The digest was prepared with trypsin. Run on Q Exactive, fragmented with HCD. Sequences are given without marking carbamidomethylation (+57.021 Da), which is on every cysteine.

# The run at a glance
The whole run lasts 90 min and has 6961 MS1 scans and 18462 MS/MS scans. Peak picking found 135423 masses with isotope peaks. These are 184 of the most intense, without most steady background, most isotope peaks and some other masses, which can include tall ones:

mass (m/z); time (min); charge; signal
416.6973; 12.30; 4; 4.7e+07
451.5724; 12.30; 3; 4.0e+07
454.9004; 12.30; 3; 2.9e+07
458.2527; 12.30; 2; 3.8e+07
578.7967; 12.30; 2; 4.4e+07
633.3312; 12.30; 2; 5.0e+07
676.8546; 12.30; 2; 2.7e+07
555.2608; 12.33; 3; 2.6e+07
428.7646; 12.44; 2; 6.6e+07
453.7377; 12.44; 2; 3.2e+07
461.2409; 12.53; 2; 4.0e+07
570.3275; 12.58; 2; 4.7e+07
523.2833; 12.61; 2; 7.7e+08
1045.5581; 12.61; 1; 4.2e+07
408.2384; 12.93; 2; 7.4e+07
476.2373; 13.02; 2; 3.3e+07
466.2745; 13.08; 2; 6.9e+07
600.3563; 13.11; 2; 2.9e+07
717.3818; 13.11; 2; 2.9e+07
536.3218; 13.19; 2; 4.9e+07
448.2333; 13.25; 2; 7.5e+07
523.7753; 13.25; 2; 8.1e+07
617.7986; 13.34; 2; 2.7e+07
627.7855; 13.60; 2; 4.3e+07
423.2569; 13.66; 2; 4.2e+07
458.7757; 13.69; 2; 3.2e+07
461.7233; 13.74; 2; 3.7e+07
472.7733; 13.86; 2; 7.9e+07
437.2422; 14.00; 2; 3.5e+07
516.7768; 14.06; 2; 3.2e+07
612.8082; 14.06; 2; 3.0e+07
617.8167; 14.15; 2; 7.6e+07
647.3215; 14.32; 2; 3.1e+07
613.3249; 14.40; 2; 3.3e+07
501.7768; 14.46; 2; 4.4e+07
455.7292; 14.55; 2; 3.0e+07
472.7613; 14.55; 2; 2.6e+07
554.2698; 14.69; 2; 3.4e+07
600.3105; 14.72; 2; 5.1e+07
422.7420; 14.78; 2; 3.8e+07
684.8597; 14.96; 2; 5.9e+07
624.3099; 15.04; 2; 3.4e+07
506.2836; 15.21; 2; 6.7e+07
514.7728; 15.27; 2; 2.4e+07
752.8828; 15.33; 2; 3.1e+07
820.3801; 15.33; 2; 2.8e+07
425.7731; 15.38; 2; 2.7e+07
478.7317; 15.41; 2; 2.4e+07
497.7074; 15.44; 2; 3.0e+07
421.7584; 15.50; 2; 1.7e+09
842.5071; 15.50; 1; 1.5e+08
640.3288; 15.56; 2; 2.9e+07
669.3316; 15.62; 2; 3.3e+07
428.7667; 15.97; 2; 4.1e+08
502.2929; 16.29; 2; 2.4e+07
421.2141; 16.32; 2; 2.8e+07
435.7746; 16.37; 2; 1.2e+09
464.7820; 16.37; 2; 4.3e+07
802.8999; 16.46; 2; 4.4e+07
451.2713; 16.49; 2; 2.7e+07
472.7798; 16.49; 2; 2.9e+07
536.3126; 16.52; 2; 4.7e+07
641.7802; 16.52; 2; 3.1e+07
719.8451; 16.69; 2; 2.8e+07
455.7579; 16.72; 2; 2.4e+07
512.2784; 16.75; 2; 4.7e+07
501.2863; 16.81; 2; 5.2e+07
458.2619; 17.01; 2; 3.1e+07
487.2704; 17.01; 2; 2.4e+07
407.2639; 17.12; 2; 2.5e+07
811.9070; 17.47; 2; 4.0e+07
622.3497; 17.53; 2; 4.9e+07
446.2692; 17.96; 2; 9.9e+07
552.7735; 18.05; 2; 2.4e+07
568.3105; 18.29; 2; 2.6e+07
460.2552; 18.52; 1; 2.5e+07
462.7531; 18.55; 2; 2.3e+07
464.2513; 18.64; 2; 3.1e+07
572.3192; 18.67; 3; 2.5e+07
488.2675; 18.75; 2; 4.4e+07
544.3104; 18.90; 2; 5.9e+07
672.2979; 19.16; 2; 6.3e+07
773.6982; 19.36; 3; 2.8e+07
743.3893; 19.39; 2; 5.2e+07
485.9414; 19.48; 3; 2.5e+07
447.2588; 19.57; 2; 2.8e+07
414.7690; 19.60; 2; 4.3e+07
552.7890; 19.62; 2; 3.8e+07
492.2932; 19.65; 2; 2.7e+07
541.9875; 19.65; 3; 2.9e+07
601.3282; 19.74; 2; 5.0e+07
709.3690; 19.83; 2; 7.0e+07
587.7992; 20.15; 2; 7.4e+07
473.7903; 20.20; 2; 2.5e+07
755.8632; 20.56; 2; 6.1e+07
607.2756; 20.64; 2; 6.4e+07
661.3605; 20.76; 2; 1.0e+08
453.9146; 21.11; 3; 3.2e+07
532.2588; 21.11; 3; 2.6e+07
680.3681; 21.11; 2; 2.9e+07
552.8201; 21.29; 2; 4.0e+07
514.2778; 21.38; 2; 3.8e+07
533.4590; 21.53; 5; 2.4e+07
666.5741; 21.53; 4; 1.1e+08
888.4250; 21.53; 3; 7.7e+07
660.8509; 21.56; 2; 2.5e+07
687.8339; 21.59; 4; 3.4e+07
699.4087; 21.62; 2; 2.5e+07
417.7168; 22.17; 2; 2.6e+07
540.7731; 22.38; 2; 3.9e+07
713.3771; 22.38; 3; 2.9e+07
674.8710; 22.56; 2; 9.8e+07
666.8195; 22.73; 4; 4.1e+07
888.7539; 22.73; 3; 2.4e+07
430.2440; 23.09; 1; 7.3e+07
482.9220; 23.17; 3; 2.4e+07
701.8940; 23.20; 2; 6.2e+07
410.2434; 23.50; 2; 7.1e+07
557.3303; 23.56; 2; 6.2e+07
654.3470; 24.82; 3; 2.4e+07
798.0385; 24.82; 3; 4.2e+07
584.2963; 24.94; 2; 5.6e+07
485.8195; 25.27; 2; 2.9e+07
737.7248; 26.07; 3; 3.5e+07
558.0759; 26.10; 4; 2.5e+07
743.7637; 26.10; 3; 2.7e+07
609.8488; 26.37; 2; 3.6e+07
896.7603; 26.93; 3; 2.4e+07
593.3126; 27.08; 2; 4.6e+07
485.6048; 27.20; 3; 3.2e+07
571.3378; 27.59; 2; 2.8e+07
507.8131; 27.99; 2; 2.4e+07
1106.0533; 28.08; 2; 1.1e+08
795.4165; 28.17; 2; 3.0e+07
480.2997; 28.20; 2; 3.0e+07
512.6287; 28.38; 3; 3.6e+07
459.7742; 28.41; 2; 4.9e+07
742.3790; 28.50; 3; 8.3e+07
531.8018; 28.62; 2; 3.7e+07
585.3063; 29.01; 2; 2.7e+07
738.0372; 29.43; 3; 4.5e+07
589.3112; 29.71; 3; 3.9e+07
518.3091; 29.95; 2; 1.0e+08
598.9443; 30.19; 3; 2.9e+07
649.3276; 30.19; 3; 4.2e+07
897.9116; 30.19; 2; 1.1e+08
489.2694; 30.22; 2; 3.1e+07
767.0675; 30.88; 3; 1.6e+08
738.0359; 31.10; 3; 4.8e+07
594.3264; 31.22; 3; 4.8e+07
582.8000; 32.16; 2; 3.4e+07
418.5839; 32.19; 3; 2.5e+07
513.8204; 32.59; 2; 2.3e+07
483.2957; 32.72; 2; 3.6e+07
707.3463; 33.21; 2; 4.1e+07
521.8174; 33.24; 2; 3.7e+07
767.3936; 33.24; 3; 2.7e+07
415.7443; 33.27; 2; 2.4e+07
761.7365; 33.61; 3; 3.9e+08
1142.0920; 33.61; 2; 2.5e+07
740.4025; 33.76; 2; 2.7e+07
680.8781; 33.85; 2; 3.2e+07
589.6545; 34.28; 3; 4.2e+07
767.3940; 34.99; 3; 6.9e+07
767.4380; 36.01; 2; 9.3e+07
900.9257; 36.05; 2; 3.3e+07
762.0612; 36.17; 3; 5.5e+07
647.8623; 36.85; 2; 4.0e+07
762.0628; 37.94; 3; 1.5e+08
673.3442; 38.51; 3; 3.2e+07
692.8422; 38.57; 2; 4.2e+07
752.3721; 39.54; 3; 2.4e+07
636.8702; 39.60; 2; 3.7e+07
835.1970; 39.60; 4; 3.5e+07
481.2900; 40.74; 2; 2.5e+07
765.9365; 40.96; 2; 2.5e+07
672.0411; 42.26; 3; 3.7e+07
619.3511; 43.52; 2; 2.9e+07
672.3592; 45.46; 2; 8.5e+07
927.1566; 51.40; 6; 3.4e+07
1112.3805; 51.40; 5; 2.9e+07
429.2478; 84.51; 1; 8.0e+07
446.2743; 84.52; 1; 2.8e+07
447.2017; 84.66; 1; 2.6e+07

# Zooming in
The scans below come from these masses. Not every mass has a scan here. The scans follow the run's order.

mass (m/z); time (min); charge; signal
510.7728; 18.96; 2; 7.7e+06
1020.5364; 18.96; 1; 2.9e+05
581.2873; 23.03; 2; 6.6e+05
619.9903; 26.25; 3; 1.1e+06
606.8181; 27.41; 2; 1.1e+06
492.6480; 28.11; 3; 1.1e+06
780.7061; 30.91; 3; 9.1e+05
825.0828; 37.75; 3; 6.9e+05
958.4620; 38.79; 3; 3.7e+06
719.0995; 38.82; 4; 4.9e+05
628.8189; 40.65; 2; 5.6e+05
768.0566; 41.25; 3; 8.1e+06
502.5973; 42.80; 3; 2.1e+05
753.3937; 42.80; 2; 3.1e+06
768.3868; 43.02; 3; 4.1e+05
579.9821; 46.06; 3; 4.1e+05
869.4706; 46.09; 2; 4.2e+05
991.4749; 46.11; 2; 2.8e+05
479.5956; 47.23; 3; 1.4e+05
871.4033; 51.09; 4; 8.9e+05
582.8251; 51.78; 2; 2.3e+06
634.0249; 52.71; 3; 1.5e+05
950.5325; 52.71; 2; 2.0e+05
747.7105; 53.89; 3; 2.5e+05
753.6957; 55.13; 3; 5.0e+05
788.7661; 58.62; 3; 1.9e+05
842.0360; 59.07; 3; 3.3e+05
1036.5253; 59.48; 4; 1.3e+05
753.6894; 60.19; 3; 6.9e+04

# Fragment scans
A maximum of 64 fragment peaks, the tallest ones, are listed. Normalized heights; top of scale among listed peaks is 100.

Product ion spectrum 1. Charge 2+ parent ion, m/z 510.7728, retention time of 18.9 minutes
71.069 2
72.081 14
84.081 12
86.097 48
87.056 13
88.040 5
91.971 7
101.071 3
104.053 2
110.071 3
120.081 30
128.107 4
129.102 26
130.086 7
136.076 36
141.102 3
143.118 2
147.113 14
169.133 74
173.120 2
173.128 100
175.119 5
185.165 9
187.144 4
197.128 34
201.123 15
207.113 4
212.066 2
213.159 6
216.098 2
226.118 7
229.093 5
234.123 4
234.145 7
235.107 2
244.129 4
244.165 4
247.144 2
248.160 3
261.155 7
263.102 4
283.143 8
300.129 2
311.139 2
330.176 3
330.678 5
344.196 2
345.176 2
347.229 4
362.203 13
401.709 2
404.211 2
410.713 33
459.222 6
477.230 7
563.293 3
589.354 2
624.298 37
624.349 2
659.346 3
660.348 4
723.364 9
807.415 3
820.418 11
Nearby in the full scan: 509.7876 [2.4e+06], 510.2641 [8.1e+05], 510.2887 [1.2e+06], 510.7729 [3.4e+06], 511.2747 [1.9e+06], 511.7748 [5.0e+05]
Peak annotations:
mz,ion
72.081,imm V
84.081,imm K-17
86.097,imm L/I
87.056,imm N
88.040,imm D
120.081,imm F
129.102,y1-18
130.086,y1-17
147.113,y1
169.133,int(PV-28)
173.128,a2
197.128,int(PV)
201.123,b2
216.098,int(TN)
235.107,int(FD-28)
244.129,y2-17
247.144,int(VF)
261.155,y2
263.102,int(FD)
344.196,y3-18
345.176,y3-17
362.203,y3
401.709,y7-18^2
410.713,y7^2
459.222,y4-18
477.230,y4
624.298,y5
723.364,y6
820.418,y7
Peptide call: SIPVFDTNK
Estimated confidence: high, 99%
Next best: nothing close

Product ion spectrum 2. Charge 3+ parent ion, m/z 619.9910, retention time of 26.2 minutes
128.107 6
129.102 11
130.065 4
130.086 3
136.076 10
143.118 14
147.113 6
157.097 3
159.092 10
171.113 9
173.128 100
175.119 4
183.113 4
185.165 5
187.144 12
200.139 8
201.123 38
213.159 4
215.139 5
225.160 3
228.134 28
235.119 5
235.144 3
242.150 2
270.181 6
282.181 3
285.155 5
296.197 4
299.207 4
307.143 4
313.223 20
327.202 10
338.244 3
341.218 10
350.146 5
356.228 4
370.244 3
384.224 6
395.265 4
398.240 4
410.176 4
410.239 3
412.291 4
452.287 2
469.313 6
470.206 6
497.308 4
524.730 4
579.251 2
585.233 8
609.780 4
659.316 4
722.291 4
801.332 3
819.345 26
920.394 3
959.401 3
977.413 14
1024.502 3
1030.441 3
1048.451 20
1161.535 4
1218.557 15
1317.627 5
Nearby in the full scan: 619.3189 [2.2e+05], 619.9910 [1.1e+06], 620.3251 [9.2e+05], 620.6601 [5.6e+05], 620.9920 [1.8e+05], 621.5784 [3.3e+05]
Peak annotations:
mz,ion
129.102,y1-18
130.086,y1-17
136.076,imm Y
143.118,int(LG-28)
147.113,y1
157.097,int(VG)
171.113,int(LG)
173.128,a2
183.113,b2-18
185.165,int(VL-28)
201.123,b2
213.159,int(VL)
228.134,int(LGG)
235.119,int(PH)
242.150,int(GIA)
270.181,int(VLG)
296.197,b3-18
307.143,y2
327.202,int(VLGG)
341.218,int(LGGI)
350.146,int(PHD)
410.176,y6^2
410.239,b5-18
470.206,y3
524.730,y9^2
585.233,y4
609.780,y11^2
659.316,y12^2
722.291,y5
801.332,y6-18
819.345,y6
920.394,y7
959.401,y8-18
977.413,y8
1030.441,y9-18
1048.451,y9
1161.535,y10
1218.557,y11
1317.627,y12
Peptide call: TVLGGIVGIAGTPHDYCK
Estimated confidence: high, 99%
Next best: nothing close

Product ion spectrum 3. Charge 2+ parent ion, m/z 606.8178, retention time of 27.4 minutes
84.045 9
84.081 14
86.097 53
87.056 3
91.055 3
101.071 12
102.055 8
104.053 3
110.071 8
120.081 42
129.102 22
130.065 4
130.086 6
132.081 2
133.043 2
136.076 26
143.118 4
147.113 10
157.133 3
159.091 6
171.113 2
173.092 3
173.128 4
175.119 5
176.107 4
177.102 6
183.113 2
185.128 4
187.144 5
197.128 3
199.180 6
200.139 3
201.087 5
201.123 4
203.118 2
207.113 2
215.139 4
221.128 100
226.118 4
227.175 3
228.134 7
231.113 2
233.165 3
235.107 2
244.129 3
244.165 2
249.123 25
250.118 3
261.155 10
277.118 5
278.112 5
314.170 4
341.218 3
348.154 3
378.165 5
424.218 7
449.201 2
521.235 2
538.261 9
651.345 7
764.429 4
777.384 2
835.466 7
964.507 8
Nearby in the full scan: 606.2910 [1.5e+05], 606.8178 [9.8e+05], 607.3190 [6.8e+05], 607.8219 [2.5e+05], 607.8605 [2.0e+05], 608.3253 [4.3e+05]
Peak annotations:
mz,ion
84.045,imm E-18
84.081,imm K-17
86.097,imm L/I
87.056,imm N
102.055,imm E
120.081,imm F
129.102,y1-18
130.086,y1-17
136.076,imm Y
147.113,y1
157.133,int(AL-28)
173.092,int(EA-28)
185.128,int(AL)
199.180,int(LL-28)
200.139,int(LN-28)
201.087,int(EA)
221.128,a2
227.175,int(LL)
228.134,int(LN)
231.113,b2-18
244.129,y2-17
249.123,b2
250.118,int(NY-28)
261.155,y2
277.118,int(FE)
278.112,int(NY)
314.170,int(EAL)
341.218,int(LLN)
348.154,int(FEA)
378.165,b3
424.218,y3
449.201,b4
521.235,y4-17
538.261,y4
651.345,y5
764.429,y6
835.466,y7
964.507,y8
Peptide call: TFEALLNYNK
Estimated confidence: high, 99%
Next best: nothing close

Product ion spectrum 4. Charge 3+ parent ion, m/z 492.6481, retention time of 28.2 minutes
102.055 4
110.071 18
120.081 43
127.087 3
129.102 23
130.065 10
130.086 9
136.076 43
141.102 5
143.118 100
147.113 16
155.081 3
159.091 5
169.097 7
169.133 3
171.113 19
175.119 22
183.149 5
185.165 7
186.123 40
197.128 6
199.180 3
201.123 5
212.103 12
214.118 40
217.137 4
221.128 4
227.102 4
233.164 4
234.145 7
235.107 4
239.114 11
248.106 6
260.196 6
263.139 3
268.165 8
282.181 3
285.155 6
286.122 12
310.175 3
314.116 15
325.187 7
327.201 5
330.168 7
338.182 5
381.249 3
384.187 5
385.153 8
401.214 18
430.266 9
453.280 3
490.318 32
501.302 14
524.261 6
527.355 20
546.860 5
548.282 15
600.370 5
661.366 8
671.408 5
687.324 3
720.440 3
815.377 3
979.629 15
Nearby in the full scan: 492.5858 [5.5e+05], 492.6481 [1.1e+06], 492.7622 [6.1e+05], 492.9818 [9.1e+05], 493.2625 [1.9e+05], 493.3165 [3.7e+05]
Peak annotations:
mz,ion
129.102,y1-18
130.086,y1-17
143.118,a2
147.113,y1
171.113,b2
260.196,y2
268.165,int(PGI)
285.155,b3
325.187,int(IPN)
327.201,int(INV)
381.249,int(PGIL)
453.280,int(PNLK)
490.318,y9^2
527.355,y5
546.860,y10^2
979.629,y9
Peptide call: GINVIPNLKPGILK
Estimated confidence: high, 99%
Next best: nothing close

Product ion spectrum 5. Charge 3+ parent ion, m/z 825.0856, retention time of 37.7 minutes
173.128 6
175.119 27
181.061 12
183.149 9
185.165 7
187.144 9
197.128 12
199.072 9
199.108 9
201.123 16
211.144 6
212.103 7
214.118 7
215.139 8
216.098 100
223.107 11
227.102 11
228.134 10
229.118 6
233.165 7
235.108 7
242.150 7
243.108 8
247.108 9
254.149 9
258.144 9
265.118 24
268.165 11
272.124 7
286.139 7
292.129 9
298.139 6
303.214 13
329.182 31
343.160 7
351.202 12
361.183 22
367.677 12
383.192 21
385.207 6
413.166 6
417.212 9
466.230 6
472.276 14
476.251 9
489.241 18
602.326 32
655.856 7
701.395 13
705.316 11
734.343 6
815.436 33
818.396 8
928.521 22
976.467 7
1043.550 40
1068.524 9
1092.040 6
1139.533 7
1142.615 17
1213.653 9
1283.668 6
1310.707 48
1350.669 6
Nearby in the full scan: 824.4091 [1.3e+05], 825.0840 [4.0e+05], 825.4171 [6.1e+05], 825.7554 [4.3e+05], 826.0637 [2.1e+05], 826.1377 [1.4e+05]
Peak annotations:
mz,ion
175.119,y1
199.072,b2-17
201.123,int(DI-28)
214.118,int(NV)
216.098,b2
228.134,int(IN)
229.118,int(DI)
235.108,int(FS)
242.150,int(QI)
243.108,int(NQ)
268.165,int(PAV)
286.139,int(AVD)
329.182,b3
343.160,int(DIN)
351.202,y6^2
361.183,y3
383.192,int(PAVD)
476.251,b4
489.241,y4
602.326,y5
655.856,y12^2
701.395,y6
815.436,y7
928.521,y8
1043.550,y9
1142.615,y10
1213.653,y11
1310.707,y12
Peptide call: SQIFSTAADNQPAVDINVLQGER
Estimated confidence: high, 99%
Next best: nothing close

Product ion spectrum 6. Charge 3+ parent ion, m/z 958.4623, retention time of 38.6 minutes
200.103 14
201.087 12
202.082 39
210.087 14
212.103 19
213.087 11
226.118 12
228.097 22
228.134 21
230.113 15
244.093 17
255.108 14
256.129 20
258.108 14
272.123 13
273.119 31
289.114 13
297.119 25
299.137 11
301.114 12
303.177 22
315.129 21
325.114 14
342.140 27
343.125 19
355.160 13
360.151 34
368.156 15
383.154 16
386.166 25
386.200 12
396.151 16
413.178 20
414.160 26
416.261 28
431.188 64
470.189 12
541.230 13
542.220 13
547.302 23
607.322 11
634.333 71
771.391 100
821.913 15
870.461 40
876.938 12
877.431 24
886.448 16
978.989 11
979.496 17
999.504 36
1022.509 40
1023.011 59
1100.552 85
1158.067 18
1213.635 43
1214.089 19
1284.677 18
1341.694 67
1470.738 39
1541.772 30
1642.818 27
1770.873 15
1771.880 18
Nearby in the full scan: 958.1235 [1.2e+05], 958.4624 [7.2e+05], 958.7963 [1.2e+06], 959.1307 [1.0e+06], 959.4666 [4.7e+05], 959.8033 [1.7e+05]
Peak annotations:
mz,ion
200.103,int(AQ)
201.087,int(AE)
202.082,int(SN)
212.103,int(QT-18)
228.097,b3-18
228.134,int(VQ)
230.113,int(QT)
244.093,int(QD)
255.108,int(SNA-18)
258.108,int(AEG)
272.123,int(DGV)
273.119,int(SNA)
289.114,int(SSN)
301.114,int(QDG)
303.177,y2
315.129,int(AQD)
342.140,b4-18
343.125,b4-17
360.151,b4
386.200,y6^2
413.178,b5-18
414.160,b5-17
416.261,y3
431.188,b5
541.230,b6-18
542.220,b6-17
547.302,y4
607.322,y10^2
634.333,y5
771.391,y6
821.913,y15^2
870.461,y7
876.938,y16-18^2
877.431,y16-17^2
978.989,y18^2
979.496,y18^2 M+1
999.504,y8
1022.509,y19^2
1023.011,y19^2 M+1
1100.552,y9
1158.067,y22^2
1213.635,y10
1284.677,y11
1341.694,y12
1470.738,y13
1541.772,y14
1642.818,y15
1770.873,y16
1771.880,y16 M+1
Peptide call: ASSNAQDGVSSVQTAEGALTEVHSMLQR
Estimated confidence: high, 99%
Next best: nothing close

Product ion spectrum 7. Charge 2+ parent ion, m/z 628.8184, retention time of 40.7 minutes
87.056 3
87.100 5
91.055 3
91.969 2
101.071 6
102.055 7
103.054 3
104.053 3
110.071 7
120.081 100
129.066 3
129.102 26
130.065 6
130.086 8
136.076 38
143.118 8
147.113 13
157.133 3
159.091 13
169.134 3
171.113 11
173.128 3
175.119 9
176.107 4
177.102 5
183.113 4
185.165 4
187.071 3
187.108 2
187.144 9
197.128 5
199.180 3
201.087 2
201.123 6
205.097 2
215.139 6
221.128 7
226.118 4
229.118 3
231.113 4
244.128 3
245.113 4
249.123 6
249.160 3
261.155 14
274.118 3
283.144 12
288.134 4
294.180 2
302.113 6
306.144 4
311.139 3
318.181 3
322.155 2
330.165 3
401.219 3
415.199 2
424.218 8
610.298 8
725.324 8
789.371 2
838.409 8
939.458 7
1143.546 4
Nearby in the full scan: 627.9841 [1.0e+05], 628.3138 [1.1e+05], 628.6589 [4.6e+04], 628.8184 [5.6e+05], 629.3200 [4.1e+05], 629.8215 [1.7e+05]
Peak annotations:
mz,ion
87.056,imm N
120.081,imm F
129.102,y1-18
130.086,y1-17
136.076,imm Y
143.118,a2
147.113,y1
159.091,imm W
171.113,b2
177.102,int(GF-28)
187.144,int(TL-28)
197.128,int(TL-18)
201.123,int(LD-28)
205.097,int(GF)
215.139,int(TL)
221.128,int(FT-28)
229.118,int(LD)
231.113,int(FT-18)
244.128,y2-17
249.123,int(FT)
261.155,y2
274.118,int(DW-28)
288.134,int(GFT-18)
302.113,int(DW)
306.144,int(GFT)
318.181,b3
330.165,int(TLD)
401.219,b4-18
415.199,int(LDW)
424.218,y3
610.298,y4
725.324,y5
838.409,y6
939.458,y7
1143.546,y9
Peptide call: LGFTLDWYNK
Estimated confidence: fairly high, 95%
Next best: nothing close

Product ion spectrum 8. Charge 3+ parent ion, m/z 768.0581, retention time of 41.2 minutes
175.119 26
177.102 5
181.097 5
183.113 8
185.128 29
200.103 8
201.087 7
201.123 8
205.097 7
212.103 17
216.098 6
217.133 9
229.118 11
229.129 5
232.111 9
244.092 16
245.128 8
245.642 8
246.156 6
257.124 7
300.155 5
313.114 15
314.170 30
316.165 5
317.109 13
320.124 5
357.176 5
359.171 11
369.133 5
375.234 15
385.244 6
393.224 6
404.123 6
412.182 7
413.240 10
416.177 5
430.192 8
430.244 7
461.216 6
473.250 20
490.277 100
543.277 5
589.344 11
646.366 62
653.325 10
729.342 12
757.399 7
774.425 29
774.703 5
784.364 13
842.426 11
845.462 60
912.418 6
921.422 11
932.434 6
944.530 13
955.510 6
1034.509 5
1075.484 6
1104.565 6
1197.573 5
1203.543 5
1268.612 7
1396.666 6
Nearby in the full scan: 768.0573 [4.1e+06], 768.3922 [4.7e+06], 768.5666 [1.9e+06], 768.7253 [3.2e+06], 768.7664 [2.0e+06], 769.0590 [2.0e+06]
Peak annotations:
mz,ion
175.119,y1
185.128,b2
200.103,int(AQ)
201.087,int(AE)
201.123,int(EV-28)
216.098,int(DQ-28)
217.133,int(PF-28)
229.118,int(EV)
229.129,y2-17
244.092,int(DQ)
245.128,int(PF)
245.642,y4^2
246.156,y2
257.124,int(AQG)
300.155,int(AEV)
314.170,b3
316.165,int(PFA)
317.109,int(SND)
357.176,int(IDQ)
385.244,a4
393.224,y3
404.123,int(DQC)
413.240,b4
416.177,int(VSND)
430.192,int(EVSN)
473.250,y4-17
490.277,y4
589.344,y5
646.366,y6
729.342,b7
757.399,y7-17
774.425,y7
842.426,b8
845.462,y8
944.530,y9
955.510,b9
1104.565,y10
Peptide call: LAEVSNDIIDQCVAQGVPFAR
Estimated confidence: high, 99%
Next best: nothing close

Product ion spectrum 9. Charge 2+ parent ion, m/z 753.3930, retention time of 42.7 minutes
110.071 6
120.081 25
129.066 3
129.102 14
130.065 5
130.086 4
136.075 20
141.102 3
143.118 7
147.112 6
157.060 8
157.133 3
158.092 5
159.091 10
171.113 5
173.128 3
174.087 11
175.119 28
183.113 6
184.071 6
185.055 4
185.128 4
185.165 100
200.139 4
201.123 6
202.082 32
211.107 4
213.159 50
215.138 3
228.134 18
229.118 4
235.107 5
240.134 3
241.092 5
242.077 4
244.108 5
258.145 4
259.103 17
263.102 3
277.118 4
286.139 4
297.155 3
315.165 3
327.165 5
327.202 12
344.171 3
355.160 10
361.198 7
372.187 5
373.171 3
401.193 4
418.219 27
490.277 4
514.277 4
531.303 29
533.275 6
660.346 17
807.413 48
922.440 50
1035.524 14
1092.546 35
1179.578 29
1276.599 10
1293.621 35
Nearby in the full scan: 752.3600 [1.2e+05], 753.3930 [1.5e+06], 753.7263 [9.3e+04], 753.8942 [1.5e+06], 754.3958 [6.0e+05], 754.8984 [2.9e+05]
Peak annotations:
mz,ion
120.081,imm F
143.118,int(GL-28)
158.092,y1-17
159.091,imm W
171.113,int(GL)
174.087,int(NS-28)
175.119,y1
184.071,int(NS-18)
185.165,a2
200.139,int(LN-28)
201.123,int(LD-28)
202.082,int(NS)
213.159,b2
228.134,int(LN)
229.118,int(LD)
235.107,int(DF-28)
240.134,int(SGL-18)
241.092,int(NSG-18)
244.108,int(GW)
258.145,int(SGL)
259.103,int(NSG)
263.102,int(DF)
277.118,int(FE)
286.139,int(GLD)
297.155,int(LNS-18)
315.165,int(LNS)
327.202,b3
344.171,y2-17
361.198,y2
372.187,int(LNSG)
373.171,int(SGLD)
401.193,y3-17
418.219,y3
514.277,y4-17
531.303,y4
660.346,y5
807.413,y6
922.440,y7
1035.524,y8
1092.546,y9
1179.578,y10
1276.599,y11-17
1293.621,y11
Peptide call: VLNSGLDFELGWR
Estimated confidence: high, 99%
Next best: nothing close

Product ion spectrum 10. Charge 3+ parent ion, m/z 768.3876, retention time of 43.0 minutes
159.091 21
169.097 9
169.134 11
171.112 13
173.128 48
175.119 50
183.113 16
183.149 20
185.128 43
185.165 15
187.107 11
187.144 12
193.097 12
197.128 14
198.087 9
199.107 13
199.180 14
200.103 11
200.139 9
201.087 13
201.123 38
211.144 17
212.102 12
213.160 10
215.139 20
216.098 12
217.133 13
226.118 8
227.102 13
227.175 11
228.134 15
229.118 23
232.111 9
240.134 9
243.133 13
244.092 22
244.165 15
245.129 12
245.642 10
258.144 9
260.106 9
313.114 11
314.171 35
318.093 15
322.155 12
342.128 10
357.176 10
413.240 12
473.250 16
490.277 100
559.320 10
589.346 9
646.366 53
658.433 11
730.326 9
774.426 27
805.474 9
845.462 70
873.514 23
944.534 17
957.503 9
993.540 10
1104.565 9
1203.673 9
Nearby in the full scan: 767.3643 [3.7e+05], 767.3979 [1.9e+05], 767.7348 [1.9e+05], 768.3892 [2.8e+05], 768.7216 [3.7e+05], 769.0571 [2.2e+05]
Against scan 8, this peptide measures about 0.99 Da heavier. The peaks in common include scan 8's y4, y4^2, y5, y6, y7, y8, y9 and y10. Shifted by that mass: that scan's b7 to 730.326.
Peak annotations:
mz,ion
175.119,y1
185.128,b2
245.642,y4^2
314.171,b3
318.093,int(SN[+0.9840]D)
357.176,int(IDQ)
413.240,b4
473.250,y4-17
490.277,y4
589.346,y5
646.366,y6
730.326,b7
774.426,y7
845.462,y8
944.534,y9
1104.565,y10
Peptide call: LAEVSN[+0.9840]DIIDQCVAQGVPFAR
Estimated confidence: medium, 80%
Next best: LAEVSNDIIDQCVAQGVPFAR at M+1 (very low, 10%)

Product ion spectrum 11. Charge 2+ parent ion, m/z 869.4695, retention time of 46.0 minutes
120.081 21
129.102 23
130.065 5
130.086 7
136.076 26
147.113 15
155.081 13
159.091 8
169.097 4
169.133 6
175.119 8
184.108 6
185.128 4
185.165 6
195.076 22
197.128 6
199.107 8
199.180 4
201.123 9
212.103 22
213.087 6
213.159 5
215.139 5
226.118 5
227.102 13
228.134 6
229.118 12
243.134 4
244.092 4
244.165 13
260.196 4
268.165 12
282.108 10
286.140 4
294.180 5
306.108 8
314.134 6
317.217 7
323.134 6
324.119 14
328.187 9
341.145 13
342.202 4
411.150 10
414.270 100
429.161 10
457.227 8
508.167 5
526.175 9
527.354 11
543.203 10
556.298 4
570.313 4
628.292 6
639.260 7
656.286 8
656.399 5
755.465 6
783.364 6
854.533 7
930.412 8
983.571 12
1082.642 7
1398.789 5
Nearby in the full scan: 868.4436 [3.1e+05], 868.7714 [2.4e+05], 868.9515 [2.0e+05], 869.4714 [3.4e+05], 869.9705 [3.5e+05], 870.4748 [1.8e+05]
Peak annotations:
mz,ion
129.102,y1-18
130.086,y1-17
147.113,y1
155.081,int(PG)
184.108,a2
185.165,int(LV-28)
195.076,b2-17
199.107,int(PE-28)
201.123,int(DL-28)
212.103,b2
213.159,int(LV)
215.139,int(EI-28)
227.102,int(PE)
229.118,int(DL)
243.134,int(EI)
260.196,y2
268.165,int(IPG)
314.134,int(PES)
317.217,y3
323.134,b3-18
324.119,b3-17
328.187,int(DLV)
341.145,b3
342.202,int(LVE)
411.150,b4-17
414.270,y4
429.161,int(PESD)
457.227,int(DLVE)
526.175,b5-17
527.354,y5
543.203,b5
628.292,a6
639.260,b6-17
656.286,b6
656.399,y6
755.465,y7
854.533,y8
983.571,y9
1082.642,y10
Peptide call: NPESDLVEVVEIPGLK
Estimated confidence: high, 99%
Next best: nothing close

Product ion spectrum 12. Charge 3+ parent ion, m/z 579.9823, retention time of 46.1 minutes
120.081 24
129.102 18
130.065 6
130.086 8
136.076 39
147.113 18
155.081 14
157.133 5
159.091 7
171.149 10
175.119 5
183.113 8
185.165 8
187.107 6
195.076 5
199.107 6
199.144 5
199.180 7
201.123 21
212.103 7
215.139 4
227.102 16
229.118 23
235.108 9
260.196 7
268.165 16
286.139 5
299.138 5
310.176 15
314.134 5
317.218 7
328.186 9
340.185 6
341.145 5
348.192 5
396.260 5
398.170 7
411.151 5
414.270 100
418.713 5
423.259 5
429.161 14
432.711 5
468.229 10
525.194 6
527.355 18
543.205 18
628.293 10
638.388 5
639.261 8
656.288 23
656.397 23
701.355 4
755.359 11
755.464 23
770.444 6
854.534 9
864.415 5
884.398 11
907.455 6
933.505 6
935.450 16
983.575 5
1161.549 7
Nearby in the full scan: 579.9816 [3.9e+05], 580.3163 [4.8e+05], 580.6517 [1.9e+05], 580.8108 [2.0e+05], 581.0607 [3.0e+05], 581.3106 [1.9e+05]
The same neutral mass as scan 11, at another charge and at about the same time. Recurring here: scan 11's y2, y3, y4, y5, y6, y7, y8 and y9.
Peak annotations:
mz,ion
129.102,y1-18
130.086,y1-17
147.113,y1
155.081,int(PG)
171.149,int(VV-28)
195.076,b2-17
199.107,int(PE-28)
199.144,int(VV)
201.123,int(DL-28)
212.103,b2
227.102,int(PE)
229.118,int(DL)
260.196,y2
268.165,int(IPG)
314.134,int(PES)
317.218,y3
328.186,int(DLV)
340.185,int(EIP)
341.145,b3
396.260,y4-18
411.151,b4-17
414.270,y4
429.161,int(PESD)
525.194,b5-18
527.355,y5
543.205,b5
628.293,a6
638.388,y6-18
639.261,b6-17
656.288,b6
656.397,y6
755.359,b7
755.464,y7
854.534,y8
884.398,b8
983.575,y9
Peptide call: NPESDLVEVVEIPGLK
Estimated confidence: high, 99%
Next best: nothing close
Likely co-fragmented peptide: RHPYFYAPELLYYAIIYK, 4+, precursor 580.81. Ions: y2 310.176, y3 423.259, b5 701.355, y6 770.444, b6 864.415, y7 933.505, b7 935.450, b9 1161.549

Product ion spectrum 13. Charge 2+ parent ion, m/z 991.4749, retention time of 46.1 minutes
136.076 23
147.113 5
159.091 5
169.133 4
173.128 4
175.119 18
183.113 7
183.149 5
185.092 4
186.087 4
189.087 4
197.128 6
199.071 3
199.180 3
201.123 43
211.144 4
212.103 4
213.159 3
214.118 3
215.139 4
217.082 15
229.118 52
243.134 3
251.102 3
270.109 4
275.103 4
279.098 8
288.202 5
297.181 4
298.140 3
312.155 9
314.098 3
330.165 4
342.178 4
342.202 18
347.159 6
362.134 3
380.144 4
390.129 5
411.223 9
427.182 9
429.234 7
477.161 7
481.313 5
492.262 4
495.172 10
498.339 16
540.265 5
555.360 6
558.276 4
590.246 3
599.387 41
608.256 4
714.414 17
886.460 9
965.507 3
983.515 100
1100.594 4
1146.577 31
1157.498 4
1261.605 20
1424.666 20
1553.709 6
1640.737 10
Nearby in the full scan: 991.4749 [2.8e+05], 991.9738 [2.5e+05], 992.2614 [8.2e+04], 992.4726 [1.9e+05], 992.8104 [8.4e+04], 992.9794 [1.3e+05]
Peak annotations:
mz,ion
136.076,imm Y
175.119,y1
183.149,int(PI-28)
189.087,int(SE-28)
199.071,int(SE-18)
201.123,a2
211.144,int(PI)
217.082,int(SE)
229.118,b2
251.102,int(YD-28)
270.109,int(PGD)
279.098,int(YD)
288.202,y2
312.155,int(LSE-18)
330.165,int(LSE)
342.202,b3
362.134,int(SEY-18)
380.144,int(SEY)
411.223,b4-18
429.234,b4
481.313,y4-17
492.262,y9^2
495.172,int(SEYD)
498.339,y4
540.265,b5-18
558.276,b5
599.387,y5
714.414,y6
886.460,y8
965.507,y9-18
983.515,y9
1146.577,y10
1261.605,y11
1424.666,y12
1553.709,y13
1640.737,y14
Peptide call: DLLSEYDYPGDDTPIIR
Estimated confidence: high, 99%
Next best: nothing close

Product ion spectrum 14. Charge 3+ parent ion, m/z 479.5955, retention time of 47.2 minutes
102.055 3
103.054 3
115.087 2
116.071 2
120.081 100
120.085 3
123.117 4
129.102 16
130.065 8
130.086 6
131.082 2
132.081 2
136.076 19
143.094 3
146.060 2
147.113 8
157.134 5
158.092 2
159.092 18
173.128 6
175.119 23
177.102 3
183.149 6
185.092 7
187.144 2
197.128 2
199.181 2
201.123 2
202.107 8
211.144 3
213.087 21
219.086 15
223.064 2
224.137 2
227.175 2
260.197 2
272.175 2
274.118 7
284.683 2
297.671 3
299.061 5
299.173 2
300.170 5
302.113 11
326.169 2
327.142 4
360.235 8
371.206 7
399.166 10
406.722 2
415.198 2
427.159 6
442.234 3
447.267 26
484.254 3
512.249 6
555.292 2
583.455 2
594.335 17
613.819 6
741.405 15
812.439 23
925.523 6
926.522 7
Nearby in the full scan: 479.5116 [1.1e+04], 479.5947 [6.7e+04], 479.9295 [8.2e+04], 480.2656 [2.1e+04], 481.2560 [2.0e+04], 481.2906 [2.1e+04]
Peak annotations:
mz,ion
120.081,imm F
158.092,y1-17
159.092,imm W
175.119,y1
183.149,a2
185.092,int(PD-28)
211.144,b2
213.087,int(PD)
224.137,y4^2
272.175,int(WL-28)
274.118,int(DW-28)
297.671,y5^2
300.170,int(WL)
302.113,int(DW)
326.169,b3
360.235,y3
371.206,y6^2
399.166,int(PDW)
406.722,y7^2
415.198,int(DWL)
447.267,y4
484.254,a4
512.249,b4
594.335,y5
613.819,y10^2
741.405,y6
812.439,y7
925.523,y8
926.522,y8 M+1
Peptide call: LPDWLAFFSGKR
Estimated confidence: high, 99%
Next best: nothing close

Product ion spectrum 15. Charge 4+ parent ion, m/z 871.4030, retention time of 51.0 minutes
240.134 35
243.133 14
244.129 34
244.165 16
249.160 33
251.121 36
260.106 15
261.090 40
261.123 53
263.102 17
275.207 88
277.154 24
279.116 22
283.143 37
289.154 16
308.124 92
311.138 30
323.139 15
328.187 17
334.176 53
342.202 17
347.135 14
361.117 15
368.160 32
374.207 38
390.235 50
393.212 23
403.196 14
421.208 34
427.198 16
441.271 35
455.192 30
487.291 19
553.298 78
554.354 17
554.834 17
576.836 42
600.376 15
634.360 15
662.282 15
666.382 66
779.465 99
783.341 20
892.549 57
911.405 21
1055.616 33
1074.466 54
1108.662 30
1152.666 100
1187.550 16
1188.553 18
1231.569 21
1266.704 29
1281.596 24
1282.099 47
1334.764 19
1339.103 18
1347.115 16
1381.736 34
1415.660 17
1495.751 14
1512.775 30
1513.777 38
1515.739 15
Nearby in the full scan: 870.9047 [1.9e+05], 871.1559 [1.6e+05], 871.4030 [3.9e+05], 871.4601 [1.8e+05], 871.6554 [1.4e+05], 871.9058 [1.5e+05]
Peak annotations:
mz,ion
244.129,int(DK)
251.121,int(FM-28)
260.106,int(CV)
261.090,int(ME)
261.123,int(PY)
275.207,y2
277.154,y4^2
279.116,int(FM)
283.143,int(YF-28)
308.124,int(SGY)
311.138,int(YF)
334.176,b3
361.117,int(MDN)
368.160,int(GYF)
374.207,int(PYI)
390.235,y3
393.212,a4
403.196,b4-18
421.208,b4
455.192,int(SGYF)
487.291,int(PYIL)
553.298,y4
576.836,y9^2
600.376,int(PYILL)
666.382,y5
779.465,y6
892.549,y7
1055.616,y8
1152.666,y9
1266.704,y10
1281.596,y21^2
1282.099,y21^2 M+1
1347.115,y22^2
1381.736,y11
1495.751,y12-17
1512.775,y12
1513.777,y12 M+1
Peptide call: GYLSGYFMTDADKMECVMDNPYILLYDKK at M+2
Estimated confidence: high, 98%
Next best: nothing close

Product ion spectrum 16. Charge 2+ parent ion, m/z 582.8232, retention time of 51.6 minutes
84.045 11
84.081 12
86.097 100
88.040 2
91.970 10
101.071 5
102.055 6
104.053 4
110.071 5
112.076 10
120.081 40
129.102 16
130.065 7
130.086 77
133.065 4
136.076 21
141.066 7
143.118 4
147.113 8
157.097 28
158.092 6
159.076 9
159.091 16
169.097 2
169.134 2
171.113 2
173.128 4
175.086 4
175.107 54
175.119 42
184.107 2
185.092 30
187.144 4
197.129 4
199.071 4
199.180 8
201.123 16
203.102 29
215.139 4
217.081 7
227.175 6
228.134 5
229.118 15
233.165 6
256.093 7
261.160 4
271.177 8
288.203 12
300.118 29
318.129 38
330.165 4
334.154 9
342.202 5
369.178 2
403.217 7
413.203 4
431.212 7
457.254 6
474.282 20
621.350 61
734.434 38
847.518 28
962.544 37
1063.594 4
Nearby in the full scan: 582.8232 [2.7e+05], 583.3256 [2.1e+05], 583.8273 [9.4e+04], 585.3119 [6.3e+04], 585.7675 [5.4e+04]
Peak annotations:
mz,ion
86.097,imm L/I
88.040,imm D
120.081,imm F
158.092,y1-17
159.091,imm W
175.107,a2
175.119,y1
185.092,b2-18
199.071,int(TD-18)
199.180,int(LL-28)
201.123,int(DL-28)
203.102,b2
217.081,int(TD)
227.175,int(LL)
229.118,int(DL)
233.165,int(LF-28)
261.160,int(LF)
271.177,y2-17
288.203,y2
300.118,b3-18
318.129,b3
330.165,int(TDL)
334.154,int(FW)
342.202,int(DLL)
403.217,a4
413.203,b4-18
431.212,b4
457.254,y3-17
474.282,y3
621.350,y4
734.434,y5
847.518,y6
962.544,y7
1063.594,y8
Peptide call: TTDLLFWLR
Estimated confidence: high, 99%
Next best: nothing close

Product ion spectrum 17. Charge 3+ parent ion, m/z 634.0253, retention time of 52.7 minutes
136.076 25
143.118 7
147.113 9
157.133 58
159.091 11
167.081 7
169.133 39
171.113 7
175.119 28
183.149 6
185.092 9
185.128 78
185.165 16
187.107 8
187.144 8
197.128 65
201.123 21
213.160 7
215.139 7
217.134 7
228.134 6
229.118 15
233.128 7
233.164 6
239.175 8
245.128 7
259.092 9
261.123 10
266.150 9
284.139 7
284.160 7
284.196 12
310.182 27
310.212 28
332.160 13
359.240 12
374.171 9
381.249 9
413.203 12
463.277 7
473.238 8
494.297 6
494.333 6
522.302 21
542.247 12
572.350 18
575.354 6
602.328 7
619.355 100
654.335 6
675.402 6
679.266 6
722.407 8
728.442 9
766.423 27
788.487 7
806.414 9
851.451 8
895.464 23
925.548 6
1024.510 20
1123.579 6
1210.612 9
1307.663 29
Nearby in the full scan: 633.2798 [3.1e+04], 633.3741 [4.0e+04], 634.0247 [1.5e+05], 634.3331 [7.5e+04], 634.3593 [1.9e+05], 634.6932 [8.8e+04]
Peak annotations:
mz,ion
136.076,imm Y
157.133,a2
167.081,int(PS-18)
169.133,int(PV-28)
175.119,y1
185.092,int(PS)
185.128,b2
185.165,int(VI-28)
187.107,int(SV)
197.128,int(PV)
213.160,int(VI)
217.134,int(FP-28)
233.128,int(PY-28)
245.128,int(FP)
261.123,int(PY)
266.150,int(PSV-18)
284.160,int(PSV)
310.182,y5^2
310.212,int(LPV)
332.160,int(PYA)
359.240,y3
374.171,int(EFP)
494.297,int(PVIPS)
494.333,b5
522.302,y4
602.328,y5-17
619.355,y5
766.423,y6
895.464,y7
Peptide call: ALLPVIPSVDEFPYAIR
Estimated confidence: high, 99%
Next best: nothing close

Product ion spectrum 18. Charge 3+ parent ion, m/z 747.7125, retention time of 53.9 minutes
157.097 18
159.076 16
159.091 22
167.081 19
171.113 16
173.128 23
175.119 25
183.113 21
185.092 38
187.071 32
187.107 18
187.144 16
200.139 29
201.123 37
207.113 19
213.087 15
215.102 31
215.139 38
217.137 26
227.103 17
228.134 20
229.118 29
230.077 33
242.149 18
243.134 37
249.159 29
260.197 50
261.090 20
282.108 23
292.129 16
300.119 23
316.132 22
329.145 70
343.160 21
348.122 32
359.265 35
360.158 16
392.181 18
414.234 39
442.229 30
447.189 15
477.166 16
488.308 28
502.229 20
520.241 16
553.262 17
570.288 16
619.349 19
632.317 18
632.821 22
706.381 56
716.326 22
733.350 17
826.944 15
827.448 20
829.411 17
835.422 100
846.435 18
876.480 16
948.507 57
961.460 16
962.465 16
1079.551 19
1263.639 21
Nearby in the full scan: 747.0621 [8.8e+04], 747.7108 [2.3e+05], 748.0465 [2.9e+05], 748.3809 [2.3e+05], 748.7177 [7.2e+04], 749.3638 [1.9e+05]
Peak annotations:
mz,ion
187.107,a2
215.102,b2
260.197,y2
282.108,int(DPS-18)
300.119,int(DPS)
329.145,b3
343.160,int(DNI)
348.122,int(Q[+0.9840]SM)
359.265,y3
360.158,int(MEV)
392.181,int(YLD)
414.234,a4
442.229,b4
447.189,int(SMEV)
477.166,int(Q[+0.9840]SME)
488.308,y4
520.241,int(QYLD)
553.262,b5-17
570.288,b5
619.349,y5
706.381,y6
716.326,b6-17
733.350,b6
829.411,b7-17
835.422,y7
846.435,b7
948.507,y8
961.460,b8
962.465,b8 M+1
Peptide call: VDNIQYLDPSM[+15.9949]IQ[+0.9840]SMEVLK at M+1
Estimated confidence: fairly high, 90%
Next best: nothing close

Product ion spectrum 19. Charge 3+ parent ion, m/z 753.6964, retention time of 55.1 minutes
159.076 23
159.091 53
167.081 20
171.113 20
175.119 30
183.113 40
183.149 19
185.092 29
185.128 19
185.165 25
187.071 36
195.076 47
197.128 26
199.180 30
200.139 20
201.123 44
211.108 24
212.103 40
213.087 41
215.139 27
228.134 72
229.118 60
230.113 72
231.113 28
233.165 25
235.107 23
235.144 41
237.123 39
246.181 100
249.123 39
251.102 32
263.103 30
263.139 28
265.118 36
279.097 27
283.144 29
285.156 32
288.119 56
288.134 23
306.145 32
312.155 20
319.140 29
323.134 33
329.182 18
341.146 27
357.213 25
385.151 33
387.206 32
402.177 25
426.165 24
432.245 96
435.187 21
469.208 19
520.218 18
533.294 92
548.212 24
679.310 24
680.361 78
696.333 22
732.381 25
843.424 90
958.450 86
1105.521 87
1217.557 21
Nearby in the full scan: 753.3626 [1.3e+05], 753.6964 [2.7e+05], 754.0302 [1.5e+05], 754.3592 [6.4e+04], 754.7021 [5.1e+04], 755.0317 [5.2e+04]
Peak annotations:
mz,ion
200.139,a2
211.108,b2-17
228.134,b2
246.181,y2
285.156,b3
288.119,int(TGE)
288.134,int(GFT-18)
306.145,int(GFT)
319.140,int(NGF)
357.213,y3-18
426.165,int(FDY)
432.245,y4
435.187,int(FTGE)
469.208,int(GFTY)
533.294,y5
679.310,b6-17
680.361,y6
696.333,b6
843.424,y7
958.450,y8
1105.521,y9
Peptide call: INGFTYVETQFDYFTGEVK at M+1
Estimated confidence: high, 98%
Next best: nothing close

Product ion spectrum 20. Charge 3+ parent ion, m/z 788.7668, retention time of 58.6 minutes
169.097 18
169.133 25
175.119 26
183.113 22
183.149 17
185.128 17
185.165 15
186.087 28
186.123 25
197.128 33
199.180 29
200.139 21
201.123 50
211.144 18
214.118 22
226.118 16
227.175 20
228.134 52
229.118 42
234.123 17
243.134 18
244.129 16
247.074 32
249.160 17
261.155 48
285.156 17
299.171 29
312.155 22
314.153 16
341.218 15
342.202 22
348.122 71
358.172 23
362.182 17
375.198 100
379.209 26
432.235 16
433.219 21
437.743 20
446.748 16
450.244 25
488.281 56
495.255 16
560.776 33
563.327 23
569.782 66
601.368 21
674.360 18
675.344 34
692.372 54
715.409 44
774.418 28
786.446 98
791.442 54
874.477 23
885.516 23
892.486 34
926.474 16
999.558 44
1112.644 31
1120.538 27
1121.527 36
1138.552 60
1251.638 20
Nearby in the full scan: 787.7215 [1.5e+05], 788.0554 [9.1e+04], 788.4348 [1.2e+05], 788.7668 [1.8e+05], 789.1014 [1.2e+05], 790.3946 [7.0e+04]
Peak annotations:
mz,ion
183.113,int(VT-18)
185.128,int(AL)
186.087,int(AN)
186.123,int(NV-28)
199.180,int(IL-28)
200.139,int(LN-28)
201.123,int(VT)
214.118,int(NV)
227.175,int(IL)
228.134,int(LN)
229.118,int(EV)
243.134,int(LE)
244.129,y2-17
247.074,int(MD)
261.155,y2
285.156,int(NVA)
299.171,int(ANL)
341.218,int(ILN)
342.202,int(LEV)
348.122,int(TMD)
358.172,y3-17
362.182,b3-17
375.198,y3
379.209,b3
432.235,b4-18
433.219,b4-17
437.743,b8-18^2
446.748,b8^2
450.244,b4
488.281,y4
560.776,b10-18^2
563.327,b5
569.782,b10^2
601.368,y5
674.360,b6-18
675.344,b6-17
692.372,b6
715.409,y6
774.418,b7-17
786.446,y7
791.442,b7
874.477,b8-18
885.516,y8
892.486,b8
999.558,y9
1112.644,y10
1120.538,b10-18
1121.527,b10-17
1138.552,b10
1251.638,b11
Peptide call: QIHALEVTMDILNVANLLNNK at M+1
Estimated confidence: high, 99%
Next best: nothing close

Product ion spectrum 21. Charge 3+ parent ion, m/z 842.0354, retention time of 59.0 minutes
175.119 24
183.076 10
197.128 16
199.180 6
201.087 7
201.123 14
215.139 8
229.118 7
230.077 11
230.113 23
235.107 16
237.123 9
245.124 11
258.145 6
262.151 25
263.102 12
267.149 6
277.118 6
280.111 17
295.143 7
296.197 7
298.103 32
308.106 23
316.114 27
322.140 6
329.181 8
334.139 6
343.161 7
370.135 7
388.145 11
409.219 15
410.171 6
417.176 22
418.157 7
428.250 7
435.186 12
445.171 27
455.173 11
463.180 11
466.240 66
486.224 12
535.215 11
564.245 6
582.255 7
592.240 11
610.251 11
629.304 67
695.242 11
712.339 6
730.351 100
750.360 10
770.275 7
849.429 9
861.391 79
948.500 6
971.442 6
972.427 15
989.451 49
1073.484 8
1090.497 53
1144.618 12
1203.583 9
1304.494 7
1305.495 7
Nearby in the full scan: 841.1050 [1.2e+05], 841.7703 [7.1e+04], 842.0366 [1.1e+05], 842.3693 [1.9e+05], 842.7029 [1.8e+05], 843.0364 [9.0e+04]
Peak annotations: no ion series assigned
Peptide call: none found

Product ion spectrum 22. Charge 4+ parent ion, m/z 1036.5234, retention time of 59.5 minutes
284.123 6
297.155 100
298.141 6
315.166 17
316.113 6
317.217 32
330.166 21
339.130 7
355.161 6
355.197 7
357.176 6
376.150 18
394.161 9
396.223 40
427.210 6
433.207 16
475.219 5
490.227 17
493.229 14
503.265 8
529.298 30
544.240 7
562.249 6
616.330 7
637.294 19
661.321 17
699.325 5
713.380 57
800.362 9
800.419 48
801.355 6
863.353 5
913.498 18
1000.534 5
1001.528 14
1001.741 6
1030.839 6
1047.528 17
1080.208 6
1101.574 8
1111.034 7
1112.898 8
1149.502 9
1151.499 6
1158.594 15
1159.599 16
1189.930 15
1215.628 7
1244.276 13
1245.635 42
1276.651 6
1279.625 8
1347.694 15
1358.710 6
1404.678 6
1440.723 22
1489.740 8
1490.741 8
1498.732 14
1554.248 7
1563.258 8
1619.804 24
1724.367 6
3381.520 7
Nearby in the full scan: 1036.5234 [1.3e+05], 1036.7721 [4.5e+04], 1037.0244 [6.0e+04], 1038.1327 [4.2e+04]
Peak annotations: no ion series assigned
Peptide call: no peptide assigned

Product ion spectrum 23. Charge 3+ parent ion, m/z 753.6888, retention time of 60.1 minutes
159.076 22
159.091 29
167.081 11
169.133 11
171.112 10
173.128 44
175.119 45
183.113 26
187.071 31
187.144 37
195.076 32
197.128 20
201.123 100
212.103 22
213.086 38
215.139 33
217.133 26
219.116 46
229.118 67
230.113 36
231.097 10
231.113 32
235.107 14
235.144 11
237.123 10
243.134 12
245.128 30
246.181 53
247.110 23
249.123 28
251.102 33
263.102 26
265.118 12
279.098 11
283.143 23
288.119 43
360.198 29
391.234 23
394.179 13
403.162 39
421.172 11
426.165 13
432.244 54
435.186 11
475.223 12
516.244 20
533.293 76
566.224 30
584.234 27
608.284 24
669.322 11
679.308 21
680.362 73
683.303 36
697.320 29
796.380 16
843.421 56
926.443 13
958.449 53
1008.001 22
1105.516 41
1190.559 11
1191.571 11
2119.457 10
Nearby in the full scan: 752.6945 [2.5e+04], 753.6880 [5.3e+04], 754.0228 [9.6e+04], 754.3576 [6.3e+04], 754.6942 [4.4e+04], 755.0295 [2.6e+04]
Peak annotations:
mz,ion
201.123,a2
229.118,b2
246.181,y2
288.119,int(TGE)
421.172,int(N[+0.9840]GFT)
426.165,int(FDY)
432.244,y4
435.186,int(FTGE)
516.244,b5-18
533.293,y5
608.284,y10-18^2
669.322,a6
679.308,b6-18
680.362,y6
697.320,b6
796.380,b7
843.421,y7
958.449,y8
1105.516,y9
Peptide call: IN[+0.9840]GFTYVETQFDYFTGEVK
Estimated confidence: high, 98%
Next best: nothing close

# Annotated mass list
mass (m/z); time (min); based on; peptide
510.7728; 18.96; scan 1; SIPVFDTNK
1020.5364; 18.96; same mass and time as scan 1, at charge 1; SIPVFDTNK
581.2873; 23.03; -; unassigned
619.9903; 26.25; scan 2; TVLGGIVGIAGTPHDYCK
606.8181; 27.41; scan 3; TFEALLNYNK
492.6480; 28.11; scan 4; GINVIPNLKPGILK
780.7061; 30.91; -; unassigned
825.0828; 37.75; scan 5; SQIFSTAADNQPAVDINVLQGER
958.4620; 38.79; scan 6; ASSNAQDGVSSVQTAEGALTEVHSMLQR
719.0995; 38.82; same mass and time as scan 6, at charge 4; ASSNAQDGVSSVQTAEGALTEVHSMLQR
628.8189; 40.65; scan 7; LGFTLDWYNK
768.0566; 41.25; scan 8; LAEVSNDIIDQCVAQGVPFAR
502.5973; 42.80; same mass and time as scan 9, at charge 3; VLNSGLDFELGWR
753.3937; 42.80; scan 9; VLNSGLDFELGWR
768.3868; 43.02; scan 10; LAEVSN[+0.9840]DIIDQCVAQGVPFAR (uncertain)
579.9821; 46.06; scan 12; NPESDLVEVVEIPGLK
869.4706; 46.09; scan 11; NPESDLVEVVEIPGLK
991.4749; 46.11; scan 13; DLLSEYDYPGDDTPIIR
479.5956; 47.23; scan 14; LPDWLAFFSGKR
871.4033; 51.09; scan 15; GYLSGYFMTDADKMECVMDNPYILLYDKK at M+2
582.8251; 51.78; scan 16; TTDLLFWLR
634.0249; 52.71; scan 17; ALLPVIPSVDEFPYAIR
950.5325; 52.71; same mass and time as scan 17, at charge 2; ALLPVIPSVDEFPYAIR
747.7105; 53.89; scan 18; VDNIQYLDPSM[+15.9949]IQ[+0.9840]SMEVLK at M+1
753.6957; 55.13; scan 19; INGFTYVETQFDYFTGEVK at M+1
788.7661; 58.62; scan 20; QIHALEVTMDILNVANLLNNK at M+1
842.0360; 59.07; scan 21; unassigned
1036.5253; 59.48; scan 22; unassigned
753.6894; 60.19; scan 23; IN[+0.9840]GFTYVETQFDYFTGEVK